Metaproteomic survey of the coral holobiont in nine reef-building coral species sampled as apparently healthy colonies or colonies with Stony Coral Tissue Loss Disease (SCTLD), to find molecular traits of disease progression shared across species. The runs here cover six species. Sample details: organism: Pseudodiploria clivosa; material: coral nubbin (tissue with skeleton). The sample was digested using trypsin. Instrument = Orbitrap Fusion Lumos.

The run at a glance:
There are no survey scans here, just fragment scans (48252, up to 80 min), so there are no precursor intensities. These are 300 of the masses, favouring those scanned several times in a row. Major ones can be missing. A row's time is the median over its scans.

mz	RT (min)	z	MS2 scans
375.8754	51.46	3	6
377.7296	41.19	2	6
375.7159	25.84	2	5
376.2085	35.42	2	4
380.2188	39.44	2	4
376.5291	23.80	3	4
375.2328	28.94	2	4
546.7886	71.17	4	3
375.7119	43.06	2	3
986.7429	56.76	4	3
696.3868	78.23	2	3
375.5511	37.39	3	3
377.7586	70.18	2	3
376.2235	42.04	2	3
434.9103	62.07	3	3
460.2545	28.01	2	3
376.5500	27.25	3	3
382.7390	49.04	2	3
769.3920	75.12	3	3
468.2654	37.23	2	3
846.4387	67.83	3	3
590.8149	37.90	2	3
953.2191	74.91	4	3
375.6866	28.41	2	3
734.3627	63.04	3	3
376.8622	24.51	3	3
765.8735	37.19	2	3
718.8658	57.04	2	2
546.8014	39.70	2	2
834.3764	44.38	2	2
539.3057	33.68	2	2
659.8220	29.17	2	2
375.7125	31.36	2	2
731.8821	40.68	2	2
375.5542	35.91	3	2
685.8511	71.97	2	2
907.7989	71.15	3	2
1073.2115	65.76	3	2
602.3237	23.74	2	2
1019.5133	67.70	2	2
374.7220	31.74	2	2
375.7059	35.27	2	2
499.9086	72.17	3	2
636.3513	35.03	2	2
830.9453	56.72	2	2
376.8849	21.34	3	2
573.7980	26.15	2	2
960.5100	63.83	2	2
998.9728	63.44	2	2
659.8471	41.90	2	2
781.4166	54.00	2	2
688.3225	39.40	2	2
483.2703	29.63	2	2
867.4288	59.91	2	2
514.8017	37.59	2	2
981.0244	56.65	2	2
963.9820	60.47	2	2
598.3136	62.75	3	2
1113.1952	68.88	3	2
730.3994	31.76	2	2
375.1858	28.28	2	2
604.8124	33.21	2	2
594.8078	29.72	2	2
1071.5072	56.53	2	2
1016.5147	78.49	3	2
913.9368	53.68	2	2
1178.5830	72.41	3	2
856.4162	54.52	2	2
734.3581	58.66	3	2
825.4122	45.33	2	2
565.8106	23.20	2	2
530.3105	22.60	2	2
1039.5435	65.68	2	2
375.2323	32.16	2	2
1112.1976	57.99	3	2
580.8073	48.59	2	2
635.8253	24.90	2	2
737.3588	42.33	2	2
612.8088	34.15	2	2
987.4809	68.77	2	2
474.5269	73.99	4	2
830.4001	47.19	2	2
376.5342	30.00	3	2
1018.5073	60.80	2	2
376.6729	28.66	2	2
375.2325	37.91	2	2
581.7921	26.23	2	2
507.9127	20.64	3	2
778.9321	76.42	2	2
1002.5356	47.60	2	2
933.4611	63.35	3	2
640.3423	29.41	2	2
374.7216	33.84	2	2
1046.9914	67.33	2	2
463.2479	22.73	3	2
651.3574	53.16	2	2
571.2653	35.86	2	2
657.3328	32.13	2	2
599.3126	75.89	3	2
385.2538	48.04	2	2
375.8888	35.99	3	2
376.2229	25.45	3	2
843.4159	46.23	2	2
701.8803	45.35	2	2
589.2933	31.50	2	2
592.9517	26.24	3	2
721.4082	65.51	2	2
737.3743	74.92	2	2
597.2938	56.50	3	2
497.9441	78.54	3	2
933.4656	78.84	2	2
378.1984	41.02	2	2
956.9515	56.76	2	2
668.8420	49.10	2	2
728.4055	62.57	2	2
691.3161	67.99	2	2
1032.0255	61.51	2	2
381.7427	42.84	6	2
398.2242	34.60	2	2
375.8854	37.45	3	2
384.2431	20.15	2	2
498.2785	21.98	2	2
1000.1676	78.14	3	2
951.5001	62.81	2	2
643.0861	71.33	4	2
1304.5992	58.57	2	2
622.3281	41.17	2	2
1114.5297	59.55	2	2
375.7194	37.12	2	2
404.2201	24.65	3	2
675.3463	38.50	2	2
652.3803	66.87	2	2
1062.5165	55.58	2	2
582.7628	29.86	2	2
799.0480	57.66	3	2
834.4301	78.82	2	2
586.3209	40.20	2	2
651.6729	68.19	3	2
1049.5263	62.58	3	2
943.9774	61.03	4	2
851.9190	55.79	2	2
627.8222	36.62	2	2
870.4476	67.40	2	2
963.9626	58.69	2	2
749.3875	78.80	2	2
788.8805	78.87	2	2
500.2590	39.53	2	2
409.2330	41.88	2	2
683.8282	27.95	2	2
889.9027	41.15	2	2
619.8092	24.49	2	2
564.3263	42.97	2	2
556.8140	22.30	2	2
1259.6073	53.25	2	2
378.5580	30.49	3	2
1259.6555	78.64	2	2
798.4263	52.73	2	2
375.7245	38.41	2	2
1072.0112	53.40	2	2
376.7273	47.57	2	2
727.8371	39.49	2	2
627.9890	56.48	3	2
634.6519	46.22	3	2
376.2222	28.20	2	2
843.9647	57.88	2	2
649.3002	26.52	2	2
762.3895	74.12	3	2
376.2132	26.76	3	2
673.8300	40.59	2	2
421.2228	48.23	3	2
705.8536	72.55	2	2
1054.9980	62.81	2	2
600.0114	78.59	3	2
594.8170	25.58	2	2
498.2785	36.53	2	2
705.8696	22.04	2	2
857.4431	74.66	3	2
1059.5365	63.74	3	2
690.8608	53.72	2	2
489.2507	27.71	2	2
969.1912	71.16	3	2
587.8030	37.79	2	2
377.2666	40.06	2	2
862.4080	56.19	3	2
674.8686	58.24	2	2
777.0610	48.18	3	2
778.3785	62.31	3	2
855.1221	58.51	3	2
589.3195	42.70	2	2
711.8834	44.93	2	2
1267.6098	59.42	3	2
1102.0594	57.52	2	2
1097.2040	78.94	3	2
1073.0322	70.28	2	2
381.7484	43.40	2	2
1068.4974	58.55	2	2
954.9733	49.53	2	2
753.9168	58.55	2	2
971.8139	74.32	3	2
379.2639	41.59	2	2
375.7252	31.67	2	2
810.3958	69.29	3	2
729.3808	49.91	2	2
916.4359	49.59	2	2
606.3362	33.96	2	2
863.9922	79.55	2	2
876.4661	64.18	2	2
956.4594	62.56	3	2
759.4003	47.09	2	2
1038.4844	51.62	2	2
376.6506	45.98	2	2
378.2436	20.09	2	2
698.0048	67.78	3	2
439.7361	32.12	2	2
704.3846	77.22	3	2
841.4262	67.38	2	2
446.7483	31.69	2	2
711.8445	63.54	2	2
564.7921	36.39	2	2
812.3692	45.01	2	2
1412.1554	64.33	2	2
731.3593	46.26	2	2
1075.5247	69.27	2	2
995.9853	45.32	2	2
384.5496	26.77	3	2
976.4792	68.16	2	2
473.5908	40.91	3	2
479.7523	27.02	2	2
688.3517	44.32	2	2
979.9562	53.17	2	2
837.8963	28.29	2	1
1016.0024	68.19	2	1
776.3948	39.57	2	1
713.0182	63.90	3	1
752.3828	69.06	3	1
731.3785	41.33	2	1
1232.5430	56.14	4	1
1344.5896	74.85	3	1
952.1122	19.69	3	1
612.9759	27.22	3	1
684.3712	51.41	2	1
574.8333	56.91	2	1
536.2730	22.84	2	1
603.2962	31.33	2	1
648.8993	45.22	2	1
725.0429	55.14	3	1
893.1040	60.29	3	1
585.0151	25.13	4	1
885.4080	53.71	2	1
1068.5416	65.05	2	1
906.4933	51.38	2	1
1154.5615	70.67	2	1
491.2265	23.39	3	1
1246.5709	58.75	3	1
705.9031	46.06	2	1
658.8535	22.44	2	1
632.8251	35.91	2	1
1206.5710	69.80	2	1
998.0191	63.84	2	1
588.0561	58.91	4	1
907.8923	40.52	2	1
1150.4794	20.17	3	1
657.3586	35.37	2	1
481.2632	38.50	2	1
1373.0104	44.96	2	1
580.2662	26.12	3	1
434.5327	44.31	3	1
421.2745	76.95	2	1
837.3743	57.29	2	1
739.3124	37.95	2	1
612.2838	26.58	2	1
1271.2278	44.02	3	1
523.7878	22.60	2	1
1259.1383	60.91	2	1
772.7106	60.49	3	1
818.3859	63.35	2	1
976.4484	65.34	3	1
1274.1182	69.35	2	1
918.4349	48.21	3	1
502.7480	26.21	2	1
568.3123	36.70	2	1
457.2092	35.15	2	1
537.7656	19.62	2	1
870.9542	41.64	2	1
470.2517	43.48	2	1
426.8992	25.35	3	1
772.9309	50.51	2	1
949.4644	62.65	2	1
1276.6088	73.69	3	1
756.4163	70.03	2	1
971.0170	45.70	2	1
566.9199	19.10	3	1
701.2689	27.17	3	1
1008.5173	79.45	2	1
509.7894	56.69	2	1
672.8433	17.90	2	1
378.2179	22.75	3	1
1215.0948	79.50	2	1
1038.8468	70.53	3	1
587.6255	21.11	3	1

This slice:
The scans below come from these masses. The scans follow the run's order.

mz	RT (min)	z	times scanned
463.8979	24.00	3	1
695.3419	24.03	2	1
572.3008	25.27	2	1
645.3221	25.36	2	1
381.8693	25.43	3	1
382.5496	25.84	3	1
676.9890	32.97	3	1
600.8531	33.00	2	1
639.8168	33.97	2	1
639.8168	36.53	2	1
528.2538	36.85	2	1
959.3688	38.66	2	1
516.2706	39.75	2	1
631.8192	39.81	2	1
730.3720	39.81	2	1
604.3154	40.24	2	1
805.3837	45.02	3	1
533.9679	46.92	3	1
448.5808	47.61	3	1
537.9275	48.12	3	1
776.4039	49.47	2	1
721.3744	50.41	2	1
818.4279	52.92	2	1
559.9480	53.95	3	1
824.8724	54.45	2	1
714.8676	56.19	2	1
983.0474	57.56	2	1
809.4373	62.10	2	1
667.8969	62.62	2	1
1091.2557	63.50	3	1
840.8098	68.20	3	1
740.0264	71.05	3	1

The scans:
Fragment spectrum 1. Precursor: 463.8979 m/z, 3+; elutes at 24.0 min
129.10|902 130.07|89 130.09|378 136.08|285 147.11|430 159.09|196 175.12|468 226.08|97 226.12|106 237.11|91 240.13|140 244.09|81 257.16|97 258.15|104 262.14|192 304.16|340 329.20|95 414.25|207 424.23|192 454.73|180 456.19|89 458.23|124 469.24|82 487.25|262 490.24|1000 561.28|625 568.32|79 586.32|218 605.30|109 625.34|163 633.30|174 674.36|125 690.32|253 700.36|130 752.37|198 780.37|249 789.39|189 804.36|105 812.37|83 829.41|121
Matches:
1. KQTEVNEAWER (confidence 99%)
Marked peaks:
159.09,imm. W
175.12,y1
226.08,int(NE-H2O)
237.11,y3-NH3++
240.13,b2-NH3
244.09,int(NE)
257.16,b2
304.16,y2
458.23,int(QTEV)
469.24,b4-H2O
487.25,b4
490.24,y3
561.28,y4
586.32,b5
690.32,y5
700.36,b6
804.36,y6
829.41,b7

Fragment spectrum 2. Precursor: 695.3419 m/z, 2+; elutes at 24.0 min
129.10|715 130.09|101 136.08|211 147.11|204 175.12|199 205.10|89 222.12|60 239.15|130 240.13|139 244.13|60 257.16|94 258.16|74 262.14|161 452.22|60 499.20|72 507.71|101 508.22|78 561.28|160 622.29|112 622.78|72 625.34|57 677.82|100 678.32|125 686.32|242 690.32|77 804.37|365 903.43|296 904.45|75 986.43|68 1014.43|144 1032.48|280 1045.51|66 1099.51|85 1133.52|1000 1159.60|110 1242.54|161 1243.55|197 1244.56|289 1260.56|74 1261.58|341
Same neutral mass as scan 1, at another charge and at about the same time. Shared peaks include scan 1's b2, y1, y4, y5 and y6.
Matches:
1. KQTEVNEAWER (confidence 99%)
Marked peaks:
175.12,y1
239.15,b2-H2O
240.13,b2-NH3
257.16,b2
452.22,y7++
561.28,y4
622.29,y10-H2O++
622.78,y10-NH3++
690.32,y5
804.37,y6
903.43,y7
1032.48,y8
1133.52,y9
1244.56,y10-NH3
1261.58,y10

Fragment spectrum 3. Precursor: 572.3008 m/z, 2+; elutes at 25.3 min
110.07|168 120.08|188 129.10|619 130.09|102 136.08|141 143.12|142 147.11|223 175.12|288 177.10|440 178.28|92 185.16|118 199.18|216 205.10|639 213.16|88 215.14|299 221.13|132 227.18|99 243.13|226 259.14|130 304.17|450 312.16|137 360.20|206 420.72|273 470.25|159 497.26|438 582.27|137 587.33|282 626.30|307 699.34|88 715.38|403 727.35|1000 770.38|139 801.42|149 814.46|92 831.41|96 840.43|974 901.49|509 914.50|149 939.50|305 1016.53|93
Matches:
1. GFVLTEHGQR (confidence 99%)
Marked peaks:
110.07,imm. H
120.08,imm. F
175.12,y1
177.10,a2
185.16,int(VL-CO)
205.10,b2
213.16,int(VL)
215.14,int(LT)
304.17,b3
360.20,y3
420.72,y7++
470.25,y8++
497.26,y4
626.30,y5
727.35,y6
840.43,y7
939.50,y8

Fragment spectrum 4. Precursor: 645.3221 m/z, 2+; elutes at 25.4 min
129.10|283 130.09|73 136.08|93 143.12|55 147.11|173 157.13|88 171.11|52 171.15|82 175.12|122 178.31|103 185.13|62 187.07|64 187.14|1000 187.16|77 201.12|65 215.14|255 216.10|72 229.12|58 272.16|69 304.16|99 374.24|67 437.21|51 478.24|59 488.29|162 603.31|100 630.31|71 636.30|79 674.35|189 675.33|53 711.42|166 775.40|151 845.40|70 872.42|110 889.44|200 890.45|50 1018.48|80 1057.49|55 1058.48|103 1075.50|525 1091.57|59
Matches:
1. TLGENTADNGGLK (confidence 99%)
Marked peaks:
129.10,y1-H2O
130.09,y1-NH3
143.12,int(LG-CO)
147.11,y1
171.11,int(LG)
187.07,int(GE)
187.14,a2
215.14,b2
272.16,b3
374.24,y4
488.29,y5
603.31,y6
674.35,y7
775.40,y8
872.42,y9-NH3
889.44,y9
1018.48,y10
1057.49,y11-H2O
1058.48,y11-NH3
1075.50,y11

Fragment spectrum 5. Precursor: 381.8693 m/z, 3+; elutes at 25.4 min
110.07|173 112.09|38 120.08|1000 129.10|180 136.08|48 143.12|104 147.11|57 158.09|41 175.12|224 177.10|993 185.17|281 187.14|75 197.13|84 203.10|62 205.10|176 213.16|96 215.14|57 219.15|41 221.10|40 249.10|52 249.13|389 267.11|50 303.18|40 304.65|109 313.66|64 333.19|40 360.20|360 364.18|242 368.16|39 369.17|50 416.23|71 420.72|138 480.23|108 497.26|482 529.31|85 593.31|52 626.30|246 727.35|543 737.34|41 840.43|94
The same neutral mass as scan 3, in a different charge state and at about the same time. Recurring here: scan 3's b2, y1, y3, y4, y5, y6, y7 and y7++.
Matches:
1. GFVLTEHGQR (confidence 99%)
Marked peaks:
110.07,imm. H
112.09,imm. R-NH3
120.08,imm. F
158.09,y1-NH3
175.12,y1
177.10,a2
185.17,int(VL-CO)
187.14,int(LT-CO)
197.13,int(LT-H2O)
205.10,b2
213.16,int(VL)
215.14,int(LT)
249.10,int(EH-H2O)
249.13,y4++
267.11,int(EH)
303.18,y2
304.65,y5-H2O++
313.66,y5++
360.20,y3
364.18,y6++
368.16,int(TEH)
420.72,y7++
480.23,y4-NH3
497.26,y4
626.30,y5
727.35,y6
840.43,y7

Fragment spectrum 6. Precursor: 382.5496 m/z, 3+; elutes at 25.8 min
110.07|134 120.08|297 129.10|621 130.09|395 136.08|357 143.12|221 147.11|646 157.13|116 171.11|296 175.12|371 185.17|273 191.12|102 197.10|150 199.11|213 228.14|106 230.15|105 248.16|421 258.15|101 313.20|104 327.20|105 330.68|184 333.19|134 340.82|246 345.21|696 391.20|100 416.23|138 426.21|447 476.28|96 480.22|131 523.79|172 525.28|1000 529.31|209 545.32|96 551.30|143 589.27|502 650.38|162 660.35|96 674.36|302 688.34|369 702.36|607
Matches:
1. VGRPDYLPTK (confidence 99%)
Marked peaks:
129.10,a2
130.09,y1-NH3
136.08,imm. Y
147.11,y1
171.11,int(PT-CO)
199.11,int(PT)
230.15,y2-H2O
248.16,y2
313.20,b3
327.20,y3-H2O
345.21,y3
426.21,int(GRPD)
523.79,y9++
525.28,b5
660.35,a6
688.34,b6

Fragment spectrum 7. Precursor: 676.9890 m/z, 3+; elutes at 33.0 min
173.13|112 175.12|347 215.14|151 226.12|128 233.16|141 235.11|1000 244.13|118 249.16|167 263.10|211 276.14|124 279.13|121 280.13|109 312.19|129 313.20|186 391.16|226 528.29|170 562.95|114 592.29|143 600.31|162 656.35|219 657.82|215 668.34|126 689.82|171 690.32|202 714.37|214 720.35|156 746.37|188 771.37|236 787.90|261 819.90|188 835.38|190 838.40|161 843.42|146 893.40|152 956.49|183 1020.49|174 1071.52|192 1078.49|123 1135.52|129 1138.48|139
Matches:
1. DFQFIDKDGKDQGM[Oxidation]NVR (confidence 99%)
Marked peaks:
175.12,y1
235.11,a2
244.13,int(DK)
263.10,b2
276.14,int(FQ)
391.16,b3
528.29,y5-CH4SO
592.29,y5
656.35,y6-CH4SO
657.82,y12-CH4SO++
689.82,y12++
690.32,y12++ 13C
714.37,y13-CH4SO++
720.35,y6
746.37,y13++
771.37,y7-CH4SO
787.90,y14-CH4SO++
819.90,y14++
835.38,y7
956.49,y9-CH4SO
1020.49,y9
1071.52,y10-CH4SO
1135.52,y10

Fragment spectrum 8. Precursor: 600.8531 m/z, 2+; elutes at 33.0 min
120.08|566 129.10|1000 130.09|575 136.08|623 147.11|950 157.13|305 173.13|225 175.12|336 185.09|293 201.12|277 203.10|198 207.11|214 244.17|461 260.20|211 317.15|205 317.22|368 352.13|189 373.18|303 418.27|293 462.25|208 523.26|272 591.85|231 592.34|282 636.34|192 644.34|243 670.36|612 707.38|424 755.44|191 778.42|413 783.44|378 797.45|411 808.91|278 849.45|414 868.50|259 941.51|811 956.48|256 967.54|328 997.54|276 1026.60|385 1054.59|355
Matches:
1. RTDSPLLTGLK (confidence 99%)
Marked peaks:
129.10,y1-H2O
130.09,y1-NH3
147.11,y1
185.09,int(SP)
260.20,y2
317.22,y3
373.18,b3
418.27,y4
462.25,b9-H2O++
591.85,prec-H2O++
592.34,prec-NH3++
670.36,b6
755.44,a7
783.44,b7
941.51,b9
1026.60,a10
1054.59,b10

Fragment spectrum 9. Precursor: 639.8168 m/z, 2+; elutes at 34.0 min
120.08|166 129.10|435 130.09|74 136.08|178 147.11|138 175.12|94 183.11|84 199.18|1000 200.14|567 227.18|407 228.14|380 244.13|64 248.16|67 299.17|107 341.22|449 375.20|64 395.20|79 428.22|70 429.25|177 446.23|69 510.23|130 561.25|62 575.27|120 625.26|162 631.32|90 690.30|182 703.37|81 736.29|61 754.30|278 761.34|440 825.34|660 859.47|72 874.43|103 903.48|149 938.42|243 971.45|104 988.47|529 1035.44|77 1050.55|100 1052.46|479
Matches: no peptide assigned

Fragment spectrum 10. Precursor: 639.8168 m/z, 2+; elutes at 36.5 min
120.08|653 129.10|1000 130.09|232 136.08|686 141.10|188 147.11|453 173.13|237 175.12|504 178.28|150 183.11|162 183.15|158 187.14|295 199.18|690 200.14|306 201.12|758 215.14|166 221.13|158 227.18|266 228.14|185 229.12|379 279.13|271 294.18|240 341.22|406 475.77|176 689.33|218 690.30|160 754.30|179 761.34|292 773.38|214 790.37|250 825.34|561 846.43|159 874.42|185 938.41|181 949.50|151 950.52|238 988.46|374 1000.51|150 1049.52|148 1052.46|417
Matches: no peptide assigned

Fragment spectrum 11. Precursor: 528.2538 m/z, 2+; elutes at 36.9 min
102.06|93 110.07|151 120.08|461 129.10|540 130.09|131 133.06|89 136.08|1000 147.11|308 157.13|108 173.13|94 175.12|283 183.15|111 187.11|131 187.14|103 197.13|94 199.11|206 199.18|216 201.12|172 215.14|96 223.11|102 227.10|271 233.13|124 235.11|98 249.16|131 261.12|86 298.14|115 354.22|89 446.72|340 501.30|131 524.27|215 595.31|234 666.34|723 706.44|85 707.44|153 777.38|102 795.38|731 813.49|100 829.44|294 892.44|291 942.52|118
Matches:
1. YPEAAFMAR (confidence 99%)
Marked peaks:
102.06,imm. E
120.08,imm. F
136.08,imm. Y
175.12,y1
199.11,int(PE-CO)
227.10,int(PE)
233.13,a2
261.12,b2
298.14,int(PEA)
446.72,y8++
524.27,y4
595.31,y5
666.34,y6
777.38,y7-H2O
795.38,y7
892.44,y8

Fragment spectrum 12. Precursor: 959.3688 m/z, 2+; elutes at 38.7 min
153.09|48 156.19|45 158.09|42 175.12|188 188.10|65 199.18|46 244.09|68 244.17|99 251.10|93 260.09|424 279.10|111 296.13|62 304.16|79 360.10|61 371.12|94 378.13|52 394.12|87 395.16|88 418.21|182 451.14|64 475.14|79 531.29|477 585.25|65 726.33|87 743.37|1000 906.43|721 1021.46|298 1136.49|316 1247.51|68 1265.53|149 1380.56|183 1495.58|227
Matches:
1. SGDYDDEDDYPDLNER (confidence 99%)
Marked peaks:
158.09,y1-NH3
175.12,y1
244.09,int(NE)
251.10,int(DY-CO)
260.09,b3
279.10,int(DY)
304.16,y2
360.10,int(DDE)
418.21,y3
531.29,y4
743.37,y6
906.43,y7
1021.46,y8
1136.49,y9
1247.51,y10-H2O
1265.53,y10
1380.56,y11
1495.58,y12

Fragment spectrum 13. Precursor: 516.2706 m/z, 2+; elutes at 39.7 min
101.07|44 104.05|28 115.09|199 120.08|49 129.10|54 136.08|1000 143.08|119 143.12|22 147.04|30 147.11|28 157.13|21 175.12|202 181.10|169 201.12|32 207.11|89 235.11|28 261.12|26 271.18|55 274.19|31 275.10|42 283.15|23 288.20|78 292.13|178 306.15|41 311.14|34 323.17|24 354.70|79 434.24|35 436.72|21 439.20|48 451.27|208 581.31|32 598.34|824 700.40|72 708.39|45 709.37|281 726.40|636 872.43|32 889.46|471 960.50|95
Matches:
1. AAYQFYIR (confidence 99%)
Marked peaks:
101.07,imm. Q
115.09,a2
120.08,imm. F
136.08,imm. Y
143.08,b2
175.12,y1
207.11,int(AY-CO)
235.11,int(AY)
271.18,y2-NH3
283.15,int(FY-CO)
288.20,y2
292.13,int(YQ)
306.15,b3
311.14,int(FY)
434.24,y3-NH3
436.72,y6-NH3++
439.20,int(YQF)
451.27,y3
581.31,y4-NH3
598.34,y4
709.37,y5-NH3
726.40,y5
872.43,y6-NH3
889.46,y6
960.50,y7

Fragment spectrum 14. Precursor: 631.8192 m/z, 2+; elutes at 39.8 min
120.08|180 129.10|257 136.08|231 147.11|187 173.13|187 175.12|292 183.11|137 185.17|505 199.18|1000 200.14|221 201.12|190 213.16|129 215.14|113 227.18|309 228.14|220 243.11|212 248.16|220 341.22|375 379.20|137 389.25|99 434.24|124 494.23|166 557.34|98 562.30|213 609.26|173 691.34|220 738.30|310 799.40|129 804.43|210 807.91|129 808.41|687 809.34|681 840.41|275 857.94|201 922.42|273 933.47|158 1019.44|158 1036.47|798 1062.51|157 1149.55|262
Matches: no reliable match

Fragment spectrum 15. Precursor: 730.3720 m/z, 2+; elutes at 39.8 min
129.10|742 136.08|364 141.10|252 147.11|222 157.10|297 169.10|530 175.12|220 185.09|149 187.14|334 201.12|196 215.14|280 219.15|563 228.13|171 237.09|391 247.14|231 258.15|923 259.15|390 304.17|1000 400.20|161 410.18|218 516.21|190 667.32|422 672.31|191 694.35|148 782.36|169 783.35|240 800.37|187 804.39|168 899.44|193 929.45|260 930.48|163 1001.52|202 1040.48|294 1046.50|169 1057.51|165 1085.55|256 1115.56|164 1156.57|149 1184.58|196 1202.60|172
Matches:
1. GVFVQYVHANSPAA (confidence 99%)
Marked peaks:
129.10,a2
136.08,imm. Y
141.10,int(PA-CO)
157.10,b2
169.10,int(PA)
185.09,int(SP)
219.15,int(VF-CO)
228.13,int(VQ)
247.14,int(VF)
258.15,y3
304.17,b3
400.20,int(YVH)
410.18,int(HANS)
667.32,y7
694.35,b6
929.45,y9
930.48,b8
1001.52,b9
1040.48,y10-NH3
1057.51,y10
1115.56,b10
1156.57,y11
1184.58,b11-H2O
1202.60,b11

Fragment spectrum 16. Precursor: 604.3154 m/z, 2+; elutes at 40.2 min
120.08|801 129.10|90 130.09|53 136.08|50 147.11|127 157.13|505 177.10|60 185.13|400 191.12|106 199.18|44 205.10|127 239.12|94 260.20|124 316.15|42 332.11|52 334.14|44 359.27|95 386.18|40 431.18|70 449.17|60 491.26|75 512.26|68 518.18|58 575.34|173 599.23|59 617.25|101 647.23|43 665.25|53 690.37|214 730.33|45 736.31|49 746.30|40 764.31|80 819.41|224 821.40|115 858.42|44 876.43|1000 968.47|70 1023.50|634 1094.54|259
Matches: no peptide assigned

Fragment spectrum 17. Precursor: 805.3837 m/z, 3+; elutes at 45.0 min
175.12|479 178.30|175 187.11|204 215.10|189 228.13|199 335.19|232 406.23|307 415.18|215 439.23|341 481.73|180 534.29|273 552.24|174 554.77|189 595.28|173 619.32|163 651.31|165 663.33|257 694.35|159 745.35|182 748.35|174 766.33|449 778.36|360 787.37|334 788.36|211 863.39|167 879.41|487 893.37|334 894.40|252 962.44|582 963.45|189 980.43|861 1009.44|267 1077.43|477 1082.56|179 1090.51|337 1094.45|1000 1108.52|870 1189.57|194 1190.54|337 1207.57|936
Matches: no peptide assigned

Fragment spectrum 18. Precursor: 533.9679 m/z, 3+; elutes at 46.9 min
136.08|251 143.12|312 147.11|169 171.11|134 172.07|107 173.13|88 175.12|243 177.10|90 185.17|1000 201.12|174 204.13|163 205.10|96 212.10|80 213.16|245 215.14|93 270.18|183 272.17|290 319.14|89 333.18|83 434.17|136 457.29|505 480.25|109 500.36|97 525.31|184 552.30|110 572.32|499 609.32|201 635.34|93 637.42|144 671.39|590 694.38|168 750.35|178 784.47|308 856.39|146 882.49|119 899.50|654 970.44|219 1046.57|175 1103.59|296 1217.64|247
Matches:
1. LVGINGFDIVDGKPR (confidence 99%)
Marked peaks:
143.12,int(GI-CO)
171.11,int(GI)
172.07,int(NG)
175.12,y1
177.10,int(GF-CO)
185.17,a2
205.10,int(GF)
213.16,b2
270.18,b3
272.17,y2
319.14,int(NGF)
434.17,int(NGFD)
457.29,y4
552.30,y10++
572.32,y5
609.32,y11++
671.39,y6
694.38,y13++
784.47,y7
899.50,y8
1046.57,y9
1103.59,y10
1217.64,y11

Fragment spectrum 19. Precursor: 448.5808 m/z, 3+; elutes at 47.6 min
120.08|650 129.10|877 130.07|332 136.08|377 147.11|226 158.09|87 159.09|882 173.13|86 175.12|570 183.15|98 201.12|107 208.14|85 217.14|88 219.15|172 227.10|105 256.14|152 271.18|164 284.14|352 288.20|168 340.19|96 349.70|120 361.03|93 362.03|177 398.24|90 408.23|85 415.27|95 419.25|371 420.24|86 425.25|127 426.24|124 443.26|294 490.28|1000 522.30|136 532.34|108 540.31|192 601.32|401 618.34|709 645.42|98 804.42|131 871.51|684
Matches:
1. KNSIPWQAMLR (confidence 99%)
Marked peaks:
158.09,y1-NH3
159.09,imm. W
173.13,int(SI-CO)
175.12,y1
201.12,int(SI)
256.14,int(PW-CO)
271.18,y2-NH3
284.14,int(PW)
288.20,y2
415.27,a4
419.25,y3
425.25,b4-H2O
426.24,b4-NH3
443.26,b4
490.28,y4
522.30,b5-H2O
540.31,b5
601.32,y5-NH3
618.34,y5
804.42,y6

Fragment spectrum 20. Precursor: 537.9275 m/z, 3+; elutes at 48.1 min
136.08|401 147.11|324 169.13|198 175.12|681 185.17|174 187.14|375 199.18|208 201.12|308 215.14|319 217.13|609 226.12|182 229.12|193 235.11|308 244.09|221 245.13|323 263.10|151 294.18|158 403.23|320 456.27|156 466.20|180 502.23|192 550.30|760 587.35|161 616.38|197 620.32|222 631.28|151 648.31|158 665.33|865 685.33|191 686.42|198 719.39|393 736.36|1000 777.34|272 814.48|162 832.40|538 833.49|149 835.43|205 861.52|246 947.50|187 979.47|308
Matches:
1. EKDFEQVADFIDR (confidence 99%)
Marked peaks:
175.12,y1
403.23,y3
502.23,b4-H2O
550.30,y4
631.28,b5-H2O
648.31,y5-NH3
665.33,y5
736.36,y6
777.34,b6
835.43,y7

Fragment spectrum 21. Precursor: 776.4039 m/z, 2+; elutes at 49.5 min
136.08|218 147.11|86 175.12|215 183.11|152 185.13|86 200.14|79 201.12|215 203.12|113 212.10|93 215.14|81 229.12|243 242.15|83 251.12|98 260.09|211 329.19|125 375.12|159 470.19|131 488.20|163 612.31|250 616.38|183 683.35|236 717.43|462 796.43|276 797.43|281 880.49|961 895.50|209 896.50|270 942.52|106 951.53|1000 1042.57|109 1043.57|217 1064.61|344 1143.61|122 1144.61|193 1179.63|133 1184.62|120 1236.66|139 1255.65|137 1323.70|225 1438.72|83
Matches:
1. FMQTFVLAPGEGPR picked at isotope +2 (confidence 99%)
Marked peaks:
175.12,y1
251.12,a2
329.19,y3
612.31,y6
683.35,y7
796.43,y8
797.43,y8 13C
895.50,y9
896.50,y9 13C
1042.57,y10
1043.57,y10 13C
1143.61,y11
1144.61,y11 13C

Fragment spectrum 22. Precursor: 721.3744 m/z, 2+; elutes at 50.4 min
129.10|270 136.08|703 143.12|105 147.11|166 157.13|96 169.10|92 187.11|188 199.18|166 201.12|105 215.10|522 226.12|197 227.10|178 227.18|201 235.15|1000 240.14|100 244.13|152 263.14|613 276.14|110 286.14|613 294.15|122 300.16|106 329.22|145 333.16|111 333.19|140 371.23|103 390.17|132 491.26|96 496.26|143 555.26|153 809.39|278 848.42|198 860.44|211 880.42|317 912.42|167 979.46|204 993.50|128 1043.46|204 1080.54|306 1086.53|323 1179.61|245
Matches:
1. YVVSLASPEYWK (confidence 99%)
Marked peaks:
129.10,y1-H2O
136.08,imm. Y
147.11,y1
169.10,int(VS-H2O)
187.11,int(VS)
201.12,int(SL)
227.10,int(PE)
235.15,a2
263.14,b2
333.19,y2
371.23,int(VSLA)
390.17,int(PEY)
496.26,y3
809.39,y6
880.42,y7
993.50,y8
1080.54,y9
1179.61,y10

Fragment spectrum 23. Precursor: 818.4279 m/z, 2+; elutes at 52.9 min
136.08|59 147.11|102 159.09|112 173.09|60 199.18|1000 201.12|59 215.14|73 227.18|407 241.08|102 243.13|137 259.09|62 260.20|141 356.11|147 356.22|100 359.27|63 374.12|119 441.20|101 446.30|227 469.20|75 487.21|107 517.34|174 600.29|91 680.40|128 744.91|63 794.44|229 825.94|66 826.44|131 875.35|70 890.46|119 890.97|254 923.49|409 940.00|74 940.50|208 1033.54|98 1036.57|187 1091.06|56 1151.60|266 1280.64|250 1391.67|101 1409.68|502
Matches: none found

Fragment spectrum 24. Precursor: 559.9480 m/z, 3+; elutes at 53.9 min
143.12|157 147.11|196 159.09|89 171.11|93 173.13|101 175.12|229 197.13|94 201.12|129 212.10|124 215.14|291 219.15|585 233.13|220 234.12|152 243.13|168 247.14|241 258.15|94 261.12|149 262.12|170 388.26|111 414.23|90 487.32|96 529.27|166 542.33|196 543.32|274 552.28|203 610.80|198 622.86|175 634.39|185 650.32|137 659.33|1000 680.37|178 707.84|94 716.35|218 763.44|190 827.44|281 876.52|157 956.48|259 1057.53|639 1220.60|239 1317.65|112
Matches:
1. VFNPYTEFKEFTR (confidence 99%)
Marked peaks:
175.12,y1
212.10,int(NP)
219.15,a2
233.13,int(PY-CO)
234.12,int(FN-CO)
247.14,b2
258.15,int(KE)
261.12,int(PY)
262.12,int(FN)
414.23,y6++
529.27,y8++
552.28,y4
610.80,y9++
650.32,y10-H2O++
659.33,y10++
680.37,y5
707.84,y11-NH3++
716.35,y11++
827.44,y6
956.48,y7
1057.53,y8
1220.60,y9
1317.65,y10

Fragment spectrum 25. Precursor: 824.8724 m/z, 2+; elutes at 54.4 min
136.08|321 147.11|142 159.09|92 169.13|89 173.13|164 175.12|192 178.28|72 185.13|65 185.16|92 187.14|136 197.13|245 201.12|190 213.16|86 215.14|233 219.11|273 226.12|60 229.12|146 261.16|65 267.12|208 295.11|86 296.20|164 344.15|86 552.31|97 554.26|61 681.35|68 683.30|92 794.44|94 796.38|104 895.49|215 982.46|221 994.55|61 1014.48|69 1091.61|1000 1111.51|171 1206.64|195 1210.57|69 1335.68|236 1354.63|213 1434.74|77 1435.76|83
Matches:
1. YMGSVEWLEEYSR (confidence 99%)
Marked peaks:
136.08,imm. Y
159.09,imm. W
175.12,y1
267.12,a2
295.11,b2
554.26,y4
683.30,y5
796.38,y6
982.46,y7
1111.51,y8
1210.57,y9
1354.63,y11

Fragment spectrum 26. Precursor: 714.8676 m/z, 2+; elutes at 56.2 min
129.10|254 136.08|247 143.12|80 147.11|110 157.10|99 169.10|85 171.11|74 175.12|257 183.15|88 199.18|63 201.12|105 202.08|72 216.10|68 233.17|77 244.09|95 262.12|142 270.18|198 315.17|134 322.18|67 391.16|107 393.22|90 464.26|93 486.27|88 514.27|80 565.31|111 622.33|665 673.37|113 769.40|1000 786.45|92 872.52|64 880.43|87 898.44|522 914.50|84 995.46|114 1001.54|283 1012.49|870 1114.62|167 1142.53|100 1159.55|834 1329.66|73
Matches:
1. VGIFNEFGTAAFR (confidence 99%)
Marked peaks:
129.10,a2
143.12,int(GI-CO)
157.10,b2
171.11,int(GI)
175.12,y1
216.10,int(NE-CO)
244.09,int(NE)
262.12,int(FN)
270.18,b3
322.18,y2
391.16,int(FNE)
393.22,y3
464.26,y4
514.27,b5-NH3
565.31,y5
622.33,y6
769.40,y7
880.43,y8-H2O
898.44,y8
995.46,y9-NH3
1012.49,y9
1142.53,y10-NH3
1159.55,y10
1329.66,y12

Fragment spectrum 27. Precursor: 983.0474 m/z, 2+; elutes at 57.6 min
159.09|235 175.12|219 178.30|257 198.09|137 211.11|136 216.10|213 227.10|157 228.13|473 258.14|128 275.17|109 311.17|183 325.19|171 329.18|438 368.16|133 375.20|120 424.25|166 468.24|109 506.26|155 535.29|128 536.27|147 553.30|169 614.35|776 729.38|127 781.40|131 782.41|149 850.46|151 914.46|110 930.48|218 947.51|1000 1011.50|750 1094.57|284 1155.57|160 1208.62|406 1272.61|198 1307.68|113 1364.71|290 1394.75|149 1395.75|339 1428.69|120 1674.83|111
Matches: no peptide assigned

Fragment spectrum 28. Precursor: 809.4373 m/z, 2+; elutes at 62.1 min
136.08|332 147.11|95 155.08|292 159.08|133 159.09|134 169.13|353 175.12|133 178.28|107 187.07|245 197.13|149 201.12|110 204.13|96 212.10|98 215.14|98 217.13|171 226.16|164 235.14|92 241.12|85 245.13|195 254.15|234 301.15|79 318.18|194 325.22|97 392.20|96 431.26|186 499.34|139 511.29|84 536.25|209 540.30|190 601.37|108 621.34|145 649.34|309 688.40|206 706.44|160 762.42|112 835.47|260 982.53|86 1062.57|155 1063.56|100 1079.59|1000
Matches:
1. GEVGPVPFFSGIINGK (confidence 99%)
Marked peaks:
147.11,y1
155.08,int(GP)
159.08,a2
169.13,int(PV-CO)
187.07,b2
197.13,int(PV)
204.13,y2
217.13,int(PF-CO)
245.13,int(PF)
254.15,int(VGP)
301.15,y3-NH3
318.18,y3
392.20,int(PFF)
431.26,y4
536.25,int(PFFSG)
540.30,y10++
601.37,y6
649.34,int(PFFSGI)
688.40,y7
835.47,y8
982.53,y9
1062.57,y10-NH3
1079.59,y10

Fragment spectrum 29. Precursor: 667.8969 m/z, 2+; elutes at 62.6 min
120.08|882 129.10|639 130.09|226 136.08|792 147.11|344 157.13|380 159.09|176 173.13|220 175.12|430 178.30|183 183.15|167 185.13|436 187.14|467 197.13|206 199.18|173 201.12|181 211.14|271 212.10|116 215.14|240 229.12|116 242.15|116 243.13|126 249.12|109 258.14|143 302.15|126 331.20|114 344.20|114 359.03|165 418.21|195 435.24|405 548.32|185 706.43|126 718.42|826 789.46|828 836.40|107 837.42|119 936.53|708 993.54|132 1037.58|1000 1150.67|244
Matches:
1. ALITFAGLIPYR (confidence 99%)
Marked peaks:
120.08,imm. F
136.08,imm. Y
157.13,a2
175.12,y1
183.15,int(IP-CO)
185.13,b2
187.14,int(IT-CO)
197.13,int(IT-H2O)
211.14,int(IP)
215.14,int(IT)
242.15,int(AGL)
249.12,int(TF)
418.21,y3-NH3
435.24,y3
548.32,y4
718.42,y6
789.46,y7
936.53,y8
1037.58,y9
1150.67,y10

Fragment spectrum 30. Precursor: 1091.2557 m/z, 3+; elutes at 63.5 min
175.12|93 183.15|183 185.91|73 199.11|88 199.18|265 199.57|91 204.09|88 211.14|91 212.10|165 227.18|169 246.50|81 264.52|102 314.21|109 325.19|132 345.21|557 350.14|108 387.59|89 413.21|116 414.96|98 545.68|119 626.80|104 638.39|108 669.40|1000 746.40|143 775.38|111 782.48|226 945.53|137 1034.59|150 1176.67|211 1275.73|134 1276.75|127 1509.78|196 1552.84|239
Matches:
1. IISQLTIQHAAVNYPLSDYAQYIPNLPTK (confidence 90%)
Marked peaks:
183.15,int(PL-CO)
199.11,int(PT)
199.18,a2
211.14,int(PL)
212.10,int(PN)
227.18,b2
314.21,b3
325.19,int(IPN)
345.21,y3
350.14,int(DYA)
413.21,int(PLSD)
638.39,b6-H2O
669.40,y6
782.48,y7
945.53,y8
1034.59,b9
1176.67,b11
1275.73,b12
1509.78,y13
1552.84,b14

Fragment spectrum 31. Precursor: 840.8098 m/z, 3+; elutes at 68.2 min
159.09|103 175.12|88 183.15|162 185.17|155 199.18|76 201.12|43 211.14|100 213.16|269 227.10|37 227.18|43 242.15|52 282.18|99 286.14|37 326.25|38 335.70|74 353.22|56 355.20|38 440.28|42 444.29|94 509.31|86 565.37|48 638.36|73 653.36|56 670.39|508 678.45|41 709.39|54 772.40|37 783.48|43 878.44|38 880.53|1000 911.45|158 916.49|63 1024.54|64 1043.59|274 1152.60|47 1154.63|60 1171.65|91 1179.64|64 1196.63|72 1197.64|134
Matches: no confident match

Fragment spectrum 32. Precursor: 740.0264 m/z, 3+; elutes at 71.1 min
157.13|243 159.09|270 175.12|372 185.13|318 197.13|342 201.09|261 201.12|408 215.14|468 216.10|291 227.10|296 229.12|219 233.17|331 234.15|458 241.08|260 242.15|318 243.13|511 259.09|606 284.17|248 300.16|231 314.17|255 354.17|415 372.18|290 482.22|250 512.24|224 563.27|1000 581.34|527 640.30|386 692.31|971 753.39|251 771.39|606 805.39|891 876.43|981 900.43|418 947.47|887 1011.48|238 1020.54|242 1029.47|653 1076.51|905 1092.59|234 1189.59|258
Matches: no reliable match

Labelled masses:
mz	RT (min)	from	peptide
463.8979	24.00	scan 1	KQTEVNEAWER
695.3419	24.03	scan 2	KQTEVNEAWER
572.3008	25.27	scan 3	GFVLTEHGQR
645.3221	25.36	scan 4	TLGENTADNGGLK
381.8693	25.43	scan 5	GFVLTEHGQR
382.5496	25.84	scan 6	VGRPDYLPTK
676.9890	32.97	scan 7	DFQFIDKDGKDQGM[Oxidation]NVR
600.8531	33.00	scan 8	RTDSPLLTGLK
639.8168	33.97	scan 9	no label
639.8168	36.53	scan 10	no label
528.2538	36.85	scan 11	YPEAAFMAR
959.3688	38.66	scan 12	SGDYDDEDDYPDLNER
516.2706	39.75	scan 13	AAYQFYIR
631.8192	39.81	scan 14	no label
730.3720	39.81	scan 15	GVFVQYVHANSPAA
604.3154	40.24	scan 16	no label
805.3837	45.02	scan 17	no label
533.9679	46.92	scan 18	LVGINGFDIVDGKPR
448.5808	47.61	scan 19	KNSIPWQAMLR
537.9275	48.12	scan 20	EKDFEQVADFIDR
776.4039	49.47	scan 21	FMQTFVLAPGEGPR picked at isotope +2
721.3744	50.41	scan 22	YVVSLASPEYWK
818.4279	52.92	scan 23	no label
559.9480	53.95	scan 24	VFNPYTEFKEFTR
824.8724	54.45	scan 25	YMGSVEWLEEYSR
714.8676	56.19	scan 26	VGIFNEFGTAAFR
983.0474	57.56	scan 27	no label
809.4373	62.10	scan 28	GEVGPVPFFSGIINGK
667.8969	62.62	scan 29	ALITFAGLIPYR
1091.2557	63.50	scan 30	IISQLTIQHAAVNYPLSDYAQYIPNLPTK
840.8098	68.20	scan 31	no label
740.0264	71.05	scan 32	no label